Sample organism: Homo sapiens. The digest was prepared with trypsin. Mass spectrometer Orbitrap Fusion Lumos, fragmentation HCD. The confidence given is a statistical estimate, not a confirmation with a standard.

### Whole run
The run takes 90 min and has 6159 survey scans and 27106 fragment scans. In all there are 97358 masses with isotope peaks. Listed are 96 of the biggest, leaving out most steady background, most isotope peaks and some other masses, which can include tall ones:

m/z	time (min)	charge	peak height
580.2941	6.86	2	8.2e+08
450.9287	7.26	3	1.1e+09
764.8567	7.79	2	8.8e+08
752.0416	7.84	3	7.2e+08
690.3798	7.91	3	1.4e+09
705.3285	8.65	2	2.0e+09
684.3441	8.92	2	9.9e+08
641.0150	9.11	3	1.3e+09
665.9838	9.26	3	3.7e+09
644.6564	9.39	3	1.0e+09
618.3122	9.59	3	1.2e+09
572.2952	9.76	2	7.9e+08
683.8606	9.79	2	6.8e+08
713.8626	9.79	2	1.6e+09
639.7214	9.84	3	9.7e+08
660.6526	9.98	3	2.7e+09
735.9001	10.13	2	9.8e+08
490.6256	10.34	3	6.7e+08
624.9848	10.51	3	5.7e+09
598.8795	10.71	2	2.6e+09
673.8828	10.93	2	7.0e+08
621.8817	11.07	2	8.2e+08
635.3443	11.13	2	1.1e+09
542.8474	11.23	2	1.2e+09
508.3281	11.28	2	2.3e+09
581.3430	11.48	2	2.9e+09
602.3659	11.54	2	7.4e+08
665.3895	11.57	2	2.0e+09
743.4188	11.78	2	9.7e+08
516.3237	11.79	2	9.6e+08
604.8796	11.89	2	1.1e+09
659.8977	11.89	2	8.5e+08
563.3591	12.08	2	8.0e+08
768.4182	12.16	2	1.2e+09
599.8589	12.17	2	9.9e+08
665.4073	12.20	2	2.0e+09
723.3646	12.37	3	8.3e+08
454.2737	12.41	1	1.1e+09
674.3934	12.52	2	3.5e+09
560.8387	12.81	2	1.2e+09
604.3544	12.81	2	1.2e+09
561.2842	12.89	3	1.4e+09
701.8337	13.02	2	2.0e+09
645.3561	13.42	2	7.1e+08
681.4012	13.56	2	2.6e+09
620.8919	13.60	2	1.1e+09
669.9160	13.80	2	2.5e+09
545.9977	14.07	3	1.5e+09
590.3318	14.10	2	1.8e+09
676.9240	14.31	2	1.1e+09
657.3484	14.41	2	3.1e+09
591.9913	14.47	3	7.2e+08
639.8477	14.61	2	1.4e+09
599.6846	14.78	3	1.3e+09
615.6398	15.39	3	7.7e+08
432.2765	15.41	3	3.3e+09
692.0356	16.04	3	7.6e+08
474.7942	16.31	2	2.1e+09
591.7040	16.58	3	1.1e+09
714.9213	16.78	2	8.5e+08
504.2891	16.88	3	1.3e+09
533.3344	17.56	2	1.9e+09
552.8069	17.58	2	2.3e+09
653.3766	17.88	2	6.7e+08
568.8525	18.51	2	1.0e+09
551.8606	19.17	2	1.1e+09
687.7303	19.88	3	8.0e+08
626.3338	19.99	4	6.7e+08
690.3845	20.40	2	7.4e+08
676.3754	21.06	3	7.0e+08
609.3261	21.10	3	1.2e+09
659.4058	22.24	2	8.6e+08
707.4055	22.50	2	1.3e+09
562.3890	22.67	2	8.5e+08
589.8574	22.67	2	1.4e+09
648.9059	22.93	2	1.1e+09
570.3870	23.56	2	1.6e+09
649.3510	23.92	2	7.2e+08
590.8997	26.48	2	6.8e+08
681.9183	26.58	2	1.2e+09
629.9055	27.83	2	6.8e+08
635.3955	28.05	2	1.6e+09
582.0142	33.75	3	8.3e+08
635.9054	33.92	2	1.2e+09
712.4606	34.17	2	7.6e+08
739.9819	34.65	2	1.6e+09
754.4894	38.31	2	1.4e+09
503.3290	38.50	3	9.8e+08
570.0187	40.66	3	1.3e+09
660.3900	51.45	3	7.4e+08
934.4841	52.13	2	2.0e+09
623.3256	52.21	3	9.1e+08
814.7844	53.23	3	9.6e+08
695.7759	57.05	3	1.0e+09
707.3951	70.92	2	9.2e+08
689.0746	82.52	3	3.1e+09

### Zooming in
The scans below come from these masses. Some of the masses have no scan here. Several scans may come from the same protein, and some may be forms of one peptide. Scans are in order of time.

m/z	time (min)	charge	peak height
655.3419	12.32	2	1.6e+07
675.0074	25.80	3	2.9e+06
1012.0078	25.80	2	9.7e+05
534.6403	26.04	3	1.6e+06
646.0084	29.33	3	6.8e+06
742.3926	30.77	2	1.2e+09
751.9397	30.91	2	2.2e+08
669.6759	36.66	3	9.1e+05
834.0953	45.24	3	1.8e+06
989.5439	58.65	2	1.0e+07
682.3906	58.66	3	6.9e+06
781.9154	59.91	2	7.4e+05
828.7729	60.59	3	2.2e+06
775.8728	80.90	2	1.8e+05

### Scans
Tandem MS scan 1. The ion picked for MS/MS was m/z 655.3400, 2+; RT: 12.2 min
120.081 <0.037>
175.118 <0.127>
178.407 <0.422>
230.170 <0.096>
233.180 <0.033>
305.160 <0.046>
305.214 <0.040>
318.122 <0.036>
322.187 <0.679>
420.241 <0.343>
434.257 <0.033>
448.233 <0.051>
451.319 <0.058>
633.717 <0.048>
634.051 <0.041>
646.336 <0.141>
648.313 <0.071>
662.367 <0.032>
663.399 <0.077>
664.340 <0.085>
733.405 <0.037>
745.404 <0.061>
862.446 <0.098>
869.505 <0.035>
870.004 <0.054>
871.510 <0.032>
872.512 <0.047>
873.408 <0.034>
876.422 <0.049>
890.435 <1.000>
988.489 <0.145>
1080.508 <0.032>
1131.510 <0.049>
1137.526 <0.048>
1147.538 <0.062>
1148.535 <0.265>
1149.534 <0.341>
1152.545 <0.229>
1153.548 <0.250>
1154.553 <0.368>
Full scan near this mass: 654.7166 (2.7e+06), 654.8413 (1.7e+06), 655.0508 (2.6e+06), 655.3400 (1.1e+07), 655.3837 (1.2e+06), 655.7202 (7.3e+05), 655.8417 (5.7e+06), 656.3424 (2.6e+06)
Candidate: [+304.2071]-DPEVQDFR [65%] / [+304.2071]-DPEVNEFR [30%]
Another sequence also explains some of the peaks.
Source protein: Phosphatidylinositol 4,5-bisphosphate 3-kinase catalytic subunit alpha isoform (PIK3CA, P42336), if the peptide is right
Fragment matches (best match):
m/z 120.081: imm F
m/z 175.118: y1
m/z 305.160: y2-NH3
m/z 305.214: intact tag
m/z 322.187: y2
m/z 420.241: b1
m/z 646.336: b3
m/z 664.340: y5
m/z 745.404: b4
m/z 873.408: y7-NH3
m/z 890.435: y7
m/z 988.489: b6

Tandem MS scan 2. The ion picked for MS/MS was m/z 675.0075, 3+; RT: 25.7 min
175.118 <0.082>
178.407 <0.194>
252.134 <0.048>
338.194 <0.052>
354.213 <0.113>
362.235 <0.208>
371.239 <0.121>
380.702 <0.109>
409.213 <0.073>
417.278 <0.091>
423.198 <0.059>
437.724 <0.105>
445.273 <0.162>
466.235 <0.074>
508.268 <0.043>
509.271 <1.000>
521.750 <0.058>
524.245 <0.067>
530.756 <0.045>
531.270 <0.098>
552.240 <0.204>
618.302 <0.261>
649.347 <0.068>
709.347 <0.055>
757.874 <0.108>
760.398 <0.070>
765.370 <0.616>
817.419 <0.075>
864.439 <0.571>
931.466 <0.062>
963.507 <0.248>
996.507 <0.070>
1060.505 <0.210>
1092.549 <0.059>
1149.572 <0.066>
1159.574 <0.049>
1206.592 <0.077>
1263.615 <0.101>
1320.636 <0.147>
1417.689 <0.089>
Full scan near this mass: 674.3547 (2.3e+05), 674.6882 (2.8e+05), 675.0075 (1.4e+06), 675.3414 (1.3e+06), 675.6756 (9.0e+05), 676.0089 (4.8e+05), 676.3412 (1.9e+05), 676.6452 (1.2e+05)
Candidate: [+304.2071]-GM[+15.9949]PPGGGGEVVFSC[+57.0215]PVR [99%]
Source protein: RNA 3'-terminal phosphate cyclase-like protein (RCL1, Q9Y2P8)
Fragment matches:
m/z 175.118: y1
m/z 252.134: internal PPG
m/z 354.213: y3-NH3
m/z 362.235: b1
m/z 371.239: y3
m/z 423.198: internal PPGGGG
m/z 445.273: b2-CH4SO
m/z 509.271: b2
m/z 531.270: y4
m/z 618.302: y5
m/z 709.347: y14++
m/z 757.874: y15++
m/z 760.398: b5
m/z 765.370: y6
m/z 817.419: b6
m/z 864.439: y7
m/z 931.466: b8
m/z 963.507: y8
m/z 996.507: b9-CH4SO
m/z 1060.505: b9
m/z 1092.549: y9
m/z 1149.572: y10
m/z 1159.574: b10
m/z 1206.592: y11
m/z 1263.615: y12
m/z 1320.636: y13
m/z 1417.689: y14

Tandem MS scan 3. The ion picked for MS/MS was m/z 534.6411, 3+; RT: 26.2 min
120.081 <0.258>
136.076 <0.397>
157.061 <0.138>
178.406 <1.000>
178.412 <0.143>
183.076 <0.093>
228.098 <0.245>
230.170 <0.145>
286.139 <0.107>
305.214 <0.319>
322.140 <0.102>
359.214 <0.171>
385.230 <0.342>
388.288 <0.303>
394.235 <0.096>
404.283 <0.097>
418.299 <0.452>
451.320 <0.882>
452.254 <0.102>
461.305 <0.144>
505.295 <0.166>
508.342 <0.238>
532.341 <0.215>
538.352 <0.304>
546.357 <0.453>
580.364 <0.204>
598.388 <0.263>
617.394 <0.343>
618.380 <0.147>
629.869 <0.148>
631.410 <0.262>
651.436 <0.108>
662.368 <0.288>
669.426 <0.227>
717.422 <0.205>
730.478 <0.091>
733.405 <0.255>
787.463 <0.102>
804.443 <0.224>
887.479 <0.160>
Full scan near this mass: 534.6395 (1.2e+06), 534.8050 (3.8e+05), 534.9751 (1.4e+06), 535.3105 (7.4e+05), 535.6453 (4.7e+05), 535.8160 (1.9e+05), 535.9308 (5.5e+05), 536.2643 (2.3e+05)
Candidate: [+304.2071]-DLEAAM[+15.9949]LSK[+304.2071] [95%]
Source protein: [F-actin]-monooxygenase MICAL3 (MICAL3, Q7RTP6)
Fragment matches:
m/z 305.214: intact tag
m/z 451.320: y1
m/z 538.352: y2
m/z 651.436: y3
m/z 662.368: b3
m/z 733.405: b4
m/z 804.443: b5
m/z 887.479: b6-CH4SO

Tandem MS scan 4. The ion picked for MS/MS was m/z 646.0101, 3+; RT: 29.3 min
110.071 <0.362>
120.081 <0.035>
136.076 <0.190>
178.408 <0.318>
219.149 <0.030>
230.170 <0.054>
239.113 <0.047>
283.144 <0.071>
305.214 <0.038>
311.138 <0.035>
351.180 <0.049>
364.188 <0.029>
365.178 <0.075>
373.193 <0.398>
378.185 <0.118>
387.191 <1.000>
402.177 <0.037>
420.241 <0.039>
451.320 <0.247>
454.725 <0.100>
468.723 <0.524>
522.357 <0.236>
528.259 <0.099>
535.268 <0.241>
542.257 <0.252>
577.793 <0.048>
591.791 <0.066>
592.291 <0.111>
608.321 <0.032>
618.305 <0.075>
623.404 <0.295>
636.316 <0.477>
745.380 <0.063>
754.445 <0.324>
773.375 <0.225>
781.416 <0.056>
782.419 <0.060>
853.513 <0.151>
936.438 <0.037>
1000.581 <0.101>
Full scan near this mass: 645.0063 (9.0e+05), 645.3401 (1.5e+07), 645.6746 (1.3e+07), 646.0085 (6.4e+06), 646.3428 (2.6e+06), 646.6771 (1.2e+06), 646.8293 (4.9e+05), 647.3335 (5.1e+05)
Candidate: [+304.2071]-DDTHYFVMTAK[+304.2071] [99%]
Source protein: [F-actin]-monooxygenase MICAL3 (MICAL3, Q7RTP6) (or a close relative)
Fragment matches:
m/z 110.071: imm H
m/z 120.081: imm F
m/z 136.076: imm Y
m/z 239.113: internal TH
m/z 283.144: internal YF-CO
m/z 305.214: intact tag
m/z 311.138: internal YF
m/z 378.185: b4-H2O++
m/z 387.191: b4++
m/z 402.177: internal THY
m/z 420.241: b1
m/z 451.320: y1
m/z 468.723: b5++
m/z 522.357: y2
m/z 535.268: b2
m/z 542.257: b6++
m/z 591.791: b7++
m/z 608.321: a3
m/z 618.305: b3-H2O
m/z 623.404: y3
m/z 636.316: b3
m/z 745.380: a4
m/z 754.445: y4
m/z 773.375: b4
m/z 853.513: y5
m/z 936.438: b5
m/z 1000.581: y6

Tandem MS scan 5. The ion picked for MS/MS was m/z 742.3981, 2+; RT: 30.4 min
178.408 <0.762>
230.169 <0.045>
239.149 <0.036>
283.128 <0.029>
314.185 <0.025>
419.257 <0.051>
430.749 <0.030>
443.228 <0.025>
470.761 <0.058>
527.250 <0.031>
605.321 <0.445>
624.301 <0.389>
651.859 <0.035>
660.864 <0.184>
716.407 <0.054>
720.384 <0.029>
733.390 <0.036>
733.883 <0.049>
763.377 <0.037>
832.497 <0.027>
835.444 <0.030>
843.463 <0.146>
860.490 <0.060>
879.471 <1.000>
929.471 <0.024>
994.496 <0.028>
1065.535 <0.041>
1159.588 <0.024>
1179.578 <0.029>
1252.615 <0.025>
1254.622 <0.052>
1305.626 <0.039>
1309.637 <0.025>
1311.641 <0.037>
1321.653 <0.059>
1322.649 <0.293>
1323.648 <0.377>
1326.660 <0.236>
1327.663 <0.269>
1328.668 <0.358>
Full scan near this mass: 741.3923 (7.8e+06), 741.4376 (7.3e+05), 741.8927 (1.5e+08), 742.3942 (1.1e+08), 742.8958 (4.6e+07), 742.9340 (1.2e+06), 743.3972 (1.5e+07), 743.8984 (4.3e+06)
Candidate: [+304.2071]-NADVRPPFTY [99%]
Source protein: Forkhead box protein P4 (FOXP4, Q8IVH2) (or a close relative)
Fragment matches:
m/z 283.128: y2
m/z 419.257: b1
m/z 430.749: b5++
m/z 443.228: internal PPFT
m/z 470.761: b6-NH3++
m/z 527.250: y4
m/z 605.321: b3
m/z 624.301: y5
m/z 651.859: b9++
m/z 733.390: precursor-H2O++
m/z 733.883: precursor-NH3++
m/z 763.377: y6-NH3
m/z 832.497: a5
m/z 843.463: b5-NH3
m/z 860.490: b5
m/z 879.471: y7
m/z 994.496: y8
m/z 1065.535: y9

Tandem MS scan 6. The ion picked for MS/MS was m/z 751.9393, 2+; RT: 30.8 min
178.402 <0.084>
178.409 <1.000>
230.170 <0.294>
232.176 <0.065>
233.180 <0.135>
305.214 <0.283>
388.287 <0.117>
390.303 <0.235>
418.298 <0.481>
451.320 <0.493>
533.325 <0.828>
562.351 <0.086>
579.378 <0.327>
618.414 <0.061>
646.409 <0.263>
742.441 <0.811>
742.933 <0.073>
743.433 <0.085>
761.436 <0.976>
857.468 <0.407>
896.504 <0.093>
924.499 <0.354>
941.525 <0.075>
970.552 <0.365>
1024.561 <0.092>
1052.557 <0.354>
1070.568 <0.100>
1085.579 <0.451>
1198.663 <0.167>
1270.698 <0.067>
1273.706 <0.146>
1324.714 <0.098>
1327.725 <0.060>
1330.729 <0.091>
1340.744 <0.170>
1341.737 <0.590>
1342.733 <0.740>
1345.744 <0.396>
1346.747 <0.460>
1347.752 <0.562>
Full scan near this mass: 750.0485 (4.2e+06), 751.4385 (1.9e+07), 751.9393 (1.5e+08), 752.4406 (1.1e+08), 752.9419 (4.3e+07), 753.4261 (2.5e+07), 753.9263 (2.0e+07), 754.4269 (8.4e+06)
Candidate: [+304.2071]-IDIDYQK[+304.2071] [99%]
Source protein: Splicing factor 3B subunit 2 (SF3B2, Q13435)
Fragment matches:
m/z 305.214: intact tag
m/z 390.303: a1
m/z 418.298: b1
m/z 451.320: y1
m/z 533.325: b2
m/z 562.351: y2-NH3
m/z 579.378: y2
m/z 618.414: a3
m/z 646.409: b3
m/z 742.441: y3
m/z 742.933: precursor-H2O++
m/z 743.433: precursor-H2O++ 13C
m/z 761.436: b4
m/z 857.468: y4
m/z 896.504: a5
m/z 924.499: b5
m/z 970.552: y5
m/z 1024.561: a6
m/z 1052.557: b6
m/z 1085.579: y6

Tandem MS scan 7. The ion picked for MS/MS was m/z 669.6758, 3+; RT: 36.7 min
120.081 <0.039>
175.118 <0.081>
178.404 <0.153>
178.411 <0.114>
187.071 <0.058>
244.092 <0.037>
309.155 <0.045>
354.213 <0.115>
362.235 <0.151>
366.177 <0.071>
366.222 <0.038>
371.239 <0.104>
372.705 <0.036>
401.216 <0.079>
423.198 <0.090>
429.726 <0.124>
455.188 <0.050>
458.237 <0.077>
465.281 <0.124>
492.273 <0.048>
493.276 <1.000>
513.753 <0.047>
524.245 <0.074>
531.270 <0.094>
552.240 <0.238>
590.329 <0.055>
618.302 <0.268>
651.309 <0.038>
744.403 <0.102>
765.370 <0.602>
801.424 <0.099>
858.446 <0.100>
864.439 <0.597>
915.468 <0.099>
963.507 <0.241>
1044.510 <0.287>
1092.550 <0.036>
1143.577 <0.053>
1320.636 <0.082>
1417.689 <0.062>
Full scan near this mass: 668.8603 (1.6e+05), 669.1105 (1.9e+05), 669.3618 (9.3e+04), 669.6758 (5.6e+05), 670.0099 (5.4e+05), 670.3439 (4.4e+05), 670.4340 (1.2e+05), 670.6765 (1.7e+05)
Against scan 2, this peptide measures about 16.00 Da lighter. Recurring here: scan 2's y4, y5, y6, y7, y8, y9, y13 and y14. Moved by the same mass: scan 2's b2 to 493.276, b5 to 744.403, b6 to 801.424, b8 to 915.468, b9 to 1044.510.
Candidate: [+304.2071]-GMPPGGGGEVVFSC[+57.0215]PVR [99%]
Source protein: RNA 3'-terminal phosphate cyclase-like protein (RCL1, Q9Y2P8)
Fragment matches:
m/z 120.081: imm F
m/z 175.118: y1
m/z 187.071: internal GE
m/z 244.092: internal GGE
m/z 309.155: internal PPGG
m/z 354.213: y3-NH3
m/z 362.235: b1
m/z 366.177: internal PPGGG
m/z 371.239: y3
m/z 423.198: internal PPGGGG
m/z 455.188: internal PGGGGE
m/z 465.281: a2
m/z 493.276: b2
m/z 531.270: y4
m/z 590.329: b3
m/z 618.302: y5
m/z 744.403: b5
m/z 765.370: y6
m/z 801.424: b6
m/z 858.446: b7
m/z 864.439: y7
m/z 915.468: b8
m/z 963.507: y8
m/z 1044.510: b9
m/z 1092.550: y9
m/z 1143.577: b10
m/z 1320.636: y13
m/z 1417.689: y14

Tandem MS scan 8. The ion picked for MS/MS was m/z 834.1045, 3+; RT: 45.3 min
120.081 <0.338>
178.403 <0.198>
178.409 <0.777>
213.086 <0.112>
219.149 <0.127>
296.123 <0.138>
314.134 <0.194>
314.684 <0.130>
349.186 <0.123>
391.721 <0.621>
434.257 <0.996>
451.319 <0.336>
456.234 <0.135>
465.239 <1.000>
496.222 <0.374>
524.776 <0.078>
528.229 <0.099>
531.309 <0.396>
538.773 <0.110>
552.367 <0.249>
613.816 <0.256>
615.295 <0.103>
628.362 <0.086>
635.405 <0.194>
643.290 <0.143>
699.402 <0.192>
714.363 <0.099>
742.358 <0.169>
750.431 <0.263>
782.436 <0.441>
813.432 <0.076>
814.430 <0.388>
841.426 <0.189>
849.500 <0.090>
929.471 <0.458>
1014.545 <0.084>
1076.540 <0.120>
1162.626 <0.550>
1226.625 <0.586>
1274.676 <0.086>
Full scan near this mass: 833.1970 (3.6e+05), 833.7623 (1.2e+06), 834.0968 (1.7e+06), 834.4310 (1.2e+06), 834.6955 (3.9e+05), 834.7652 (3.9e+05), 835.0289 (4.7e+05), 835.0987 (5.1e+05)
Candidate: [+304.2071]-EPPPGM[+15.9949]FVVPDTVDM[+15.9949]TK[+304.2071] [99%]
Source protein: Ubiquitin-conjugating enzyme E2 Z (UBE2Z, Q9H832)
Fragment matches:
m/z 120.081: imm F
m/z 213.086: internal PD
m/z 296.123: internal PDT-H2O
m/z 314.134: internal PDT
m/z 349.186: internal PPPG
m/z 434.257: b1
m/z 451.319: y1
m/z 496.222: internal PPPGM[+15.9949]
m/z 528.229: internal PDTVD
m/z 531.309: b2
m/z 552.367: y2
m/z 613.816: y8++
m/z 628.362: b3
m/z 635.405: y3-CH4SO
m/z 643.290: internal PPPGM[+15.9949]F
m/z 699.402: y3
m/z 750.431: y4-CH4SO
m/z 782.436: b5
m/z 814.430: y4
m/z 849.500: y5-CH4SO
m/z 929.471: b6
m/z 1014.545: y6
m/z 1076.540: b7
m/z 1162.626: y8-CH4SO
m/z 1226.625: y8
m/z 1274.676: b9

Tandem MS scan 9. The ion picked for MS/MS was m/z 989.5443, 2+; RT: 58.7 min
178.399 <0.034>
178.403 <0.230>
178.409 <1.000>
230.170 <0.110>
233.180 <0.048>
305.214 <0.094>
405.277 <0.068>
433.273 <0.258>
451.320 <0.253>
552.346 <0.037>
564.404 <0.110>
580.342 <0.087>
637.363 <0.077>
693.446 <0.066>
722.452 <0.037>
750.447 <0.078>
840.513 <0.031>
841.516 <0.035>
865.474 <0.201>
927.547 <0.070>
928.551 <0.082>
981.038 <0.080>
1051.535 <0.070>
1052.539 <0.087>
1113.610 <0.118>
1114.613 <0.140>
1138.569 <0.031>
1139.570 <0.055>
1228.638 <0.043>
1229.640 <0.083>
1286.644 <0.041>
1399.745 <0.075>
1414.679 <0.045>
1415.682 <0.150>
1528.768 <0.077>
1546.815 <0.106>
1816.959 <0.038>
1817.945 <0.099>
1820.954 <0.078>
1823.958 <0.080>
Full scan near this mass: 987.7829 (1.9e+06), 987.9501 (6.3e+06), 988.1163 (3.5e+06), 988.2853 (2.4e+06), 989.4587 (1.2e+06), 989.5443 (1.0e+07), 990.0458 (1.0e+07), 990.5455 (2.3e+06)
Candidate: [+304.2071]-QFGIDGESFELK[+304.2071] [99%]
Source protein: RNA 3'-terminal phosphate cyclase-like protein (RCL1, Q9Y2P8)
Fragment matches:
m/z 305.214: intact tag
m/z 405.277: a1
m/z 433.273: b1
m/z 451.320: y1
m/z 552.346: a2
m/z 564.404: y2
m/z 580.342: b2
m/z 637.363: b3
m/z 693.446: y3
m/z 722.452: a4
m/z 750.447: b4
m/z 840.513: y4
m/z 865.474: b5
m/z 927.547: y5
m/z 928.551: y5 13C
m/z 981.038: precursor-NH3++
m/z 1051.535: b7
m/z 1052.539: b7 13C
m/z 1113.610: y7
m/z 1114.613: y7 13C
m/z 1138.569: b8
m/z 1228.638: y8
m/z 1414.679: b10

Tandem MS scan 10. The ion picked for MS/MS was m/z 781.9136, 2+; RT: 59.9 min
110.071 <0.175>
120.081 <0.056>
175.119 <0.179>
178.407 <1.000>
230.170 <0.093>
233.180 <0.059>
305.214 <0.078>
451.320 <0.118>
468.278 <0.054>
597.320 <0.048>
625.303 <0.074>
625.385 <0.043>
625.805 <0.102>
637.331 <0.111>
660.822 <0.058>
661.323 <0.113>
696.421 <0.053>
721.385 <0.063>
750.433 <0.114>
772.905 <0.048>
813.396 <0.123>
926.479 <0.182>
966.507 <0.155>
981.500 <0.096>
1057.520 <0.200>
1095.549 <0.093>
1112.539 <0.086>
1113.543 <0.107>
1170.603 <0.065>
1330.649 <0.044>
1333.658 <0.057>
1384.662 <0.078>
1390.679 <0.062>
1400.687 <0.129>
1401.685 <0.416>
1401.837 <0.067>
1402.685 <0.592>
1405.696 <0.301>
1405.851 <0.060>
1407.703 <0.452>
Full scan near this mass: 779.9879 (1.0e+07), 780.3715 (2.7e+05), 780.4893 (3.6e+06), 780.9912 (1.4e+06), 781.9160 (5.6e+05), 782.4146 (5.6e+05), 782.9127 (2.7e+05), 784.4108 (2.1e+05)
Candidate: [+304.2071]-YESELMIFAR [99%]
Source protein: [F-actin]-monooxygenase MICAL3 (MICAL3, Q7RTP6)
Fragment matches:
m/z 120.081: imm F
m/z 175.119: y1
m/z 305.214: intact tag
m/z 468.278: b1
m/z 597.320: b2
m/z 750.433: y6
m/z 772.905: precursor-H2O++
m/z 813.396: b4
m/z 926.479: b5
m/z 966.507: y8
m/z 1057.520: b6
m/z 1095.549: y9
m/z 1170.603: b7

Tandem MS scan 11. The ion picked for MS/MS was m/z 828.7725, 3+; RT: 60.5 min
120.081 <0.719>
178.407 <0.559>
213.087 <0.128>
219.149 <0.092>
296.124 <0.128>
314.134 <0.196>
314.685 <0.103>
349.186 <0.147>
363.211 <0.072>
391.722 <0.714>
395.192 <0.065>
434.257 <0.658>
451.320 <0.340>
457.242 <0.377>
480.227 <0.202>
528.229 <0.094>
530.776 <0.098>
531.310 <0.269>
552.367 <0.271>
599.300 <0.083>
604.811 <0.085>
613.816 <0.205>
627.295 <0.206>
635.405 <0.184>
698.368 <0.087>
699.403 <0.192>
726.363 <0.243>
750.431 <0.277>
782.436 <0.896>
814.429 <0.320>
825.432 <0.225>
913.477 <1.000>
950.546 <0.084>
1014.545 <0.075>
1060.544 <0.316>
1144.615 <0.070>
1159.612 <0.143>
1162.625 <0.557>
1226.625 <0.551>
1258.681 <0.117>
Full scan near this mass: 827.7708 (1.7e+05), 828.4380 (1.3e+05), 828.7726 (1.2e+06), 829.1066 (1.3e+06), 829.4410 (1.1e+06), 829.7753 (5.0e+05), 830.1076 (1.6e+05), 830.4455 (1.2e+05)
Against scan 8, this peptide measures about 16.00 Da lighter. The peaks in common include that scan's b5, y1, y2, y3, y4, y6, y8 and y8++. Moved by the same mass: scan 8's b6 to 913.477, b7 to 1060.544, b9 to 1258.681.
Candidate: [+304.2071]-EPPPGMFVVPDTVDM[+15.9949]TK[+304.2071] [99%]
Source protein: Ubiquitin-conjugating enzyme E2 Z (UBE2Z, Q9H832)
Fragment matches:
m/z 120.081: imm F
m/z 213.087: internal PD
m/z 296.124: internal PDT-H2O
m/z 314.134: internal PDT
m/z 349.186: internal PPPG
m/z 434.257: b1
m/z 451.320: y1
m/z 480.227: internal PPPGM
m/z 528.229: internal PDTVD
m/z 531.310: b2
m/z 552.367: y2
m/z 604.811: y8-H2O++
m/z 613.816: y8++
m/z 627.295: internal PPPGMF
m/z 635.405: y3-CH4SO
m/z 699.403: y3
m/z 750.431: y4-CH4SO
m/z 782.436: b5
m/z 814.429: y4
m/z 913.477: b6
m/z 950.546: y6-CH4SO
m/z 1014.545: y6
m/z 1060.544: b7
m/z 1159.612: b8
m/z 1162.625: y8-CH4SO
m/z 1226.625: y8
m/z 1258.681: b9

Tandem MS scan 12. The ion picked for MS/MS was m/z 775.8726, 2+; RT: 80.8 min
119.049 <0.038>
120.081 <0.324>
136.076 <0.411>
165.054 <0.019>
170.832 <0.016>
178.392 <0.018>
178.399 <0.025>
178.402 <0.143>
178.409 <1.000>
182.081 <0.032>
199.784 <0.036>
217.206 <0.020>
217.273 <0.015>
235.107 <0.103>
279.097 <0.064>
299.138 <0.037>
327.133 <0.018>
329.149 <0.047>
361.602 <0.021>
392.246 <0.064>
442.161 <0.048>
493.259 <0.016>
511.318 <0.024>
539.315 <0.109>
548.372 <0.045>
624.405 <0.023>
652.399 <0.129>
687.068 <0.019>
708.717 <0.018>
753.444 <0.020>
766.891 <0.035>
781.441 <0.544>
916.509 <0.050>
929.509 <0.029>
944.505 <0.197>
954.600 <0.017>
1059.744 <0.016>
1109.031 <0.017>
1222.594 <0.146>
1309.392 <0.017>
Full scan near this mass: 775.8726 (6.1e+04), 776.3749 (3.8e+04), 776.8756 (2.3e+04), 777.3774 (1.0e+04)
Candidate: [+304.2071]-SFLEYYDFY [99%]
Source protein: Ubiquitin-conjugating enzyme E2 Z (UBE2Z, Q9H832)
Fragment matches:
m/z 120.081: imm F
m/z 136.076: imm Y
m/z 182.081: y1
m/z 279.097: internal YD
m/z 299.138: internal YY-CO
m/z 327.133: internal YY
m/z 329.149: y2
m/z 392.246: b1
m/z 442.161: internal YYD
m/z 511.318: a2
m/z 539.315: b2
m/z 624.405: a3
m/z 652.399: b3
m/z 753.444: a4
m/z 781.441: b4
m/z 916.509: a5
m/z 944.505: b5
m/z 1222.594: b7

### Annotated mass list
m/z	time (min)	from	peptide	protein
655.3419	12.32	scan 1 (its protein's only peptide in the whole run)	[+304.2071]-DPEVQDFR (uncertain)	PIK3CA, if the peptide is right (rests on one peptide)
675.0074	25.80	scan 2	[+304.2071]-GM[+15.9949]PPGGGGEVVFSC[+57.0215]PVR	RCL1
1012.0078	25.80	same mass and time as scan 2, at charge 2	[+304.2071]-GM[+15.9949]PPGGGGEVVFSC[+57.0215]PVR	RCL1
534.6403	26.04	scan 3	[+304.2071]-DLEAAM[+15.9949]LSK[+304.2071]	MICAL3
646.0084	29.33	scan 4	[+304.2071]-DDTHYFVMTAK[+304.2071]	MICAL3 (or a close relative)
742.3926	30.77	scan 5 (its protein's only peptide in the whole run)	[+304.2071]-NADVRPPFTY	FOXP4 (or a close relative) (rests on one peptide)
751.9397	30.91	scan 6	[+304.2071]-IDIDYQK[+304.2071]	SF3B2
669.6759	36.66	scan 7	[+304.2071]-GMPPGGGGEVVFSC[+57.0215]PVR	RCL1
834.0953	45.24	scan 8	[+304.2071]-EPPPGM[+15.9949]FVVPDTVDM[+15.9949]TK[+304.2071]	UBE2Z
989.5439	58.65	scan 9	[+304.2071]-QFGIDGESFELK[+304.2071]	RCL1
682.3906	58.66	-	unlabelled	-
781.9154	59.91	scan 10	[+304.2071]-YESELMIFAR	MICAL3
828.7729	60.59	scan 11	[+304.2071]-EPPPGMFVVPDTVDM[+15.9949]TK[+304.2071]	UBE2Z
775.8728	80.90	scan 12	[+304.2071]-SFLEYYDFY	UBE2Z

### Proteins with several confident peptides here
- Scans 2, 7 and 9: 2 peptides of RNA 3'-terminal phosphate cyclase-like protein (RCL1, Q9Y2P8). These scans cover residues 142-153 and 158-174 of its 373 residues.
- Scans 3, 4 and 10: 3 peptides of [F-actin]-monooxygenase MICAL3 (MICAL3, Q7RTP6). These scans cover residues 294-304, 1910-1919 and 1987-1995 of its 2002 residues. 1 of the peptides could also come from a close relative.
- Scans 8, 11 and 12: 2 peptides of Ubiquitin-conjugating enzyme E2 Z (UBE2Z, Q9H832). These scans cover residues 114-130 and 274-282 of its 354 residues.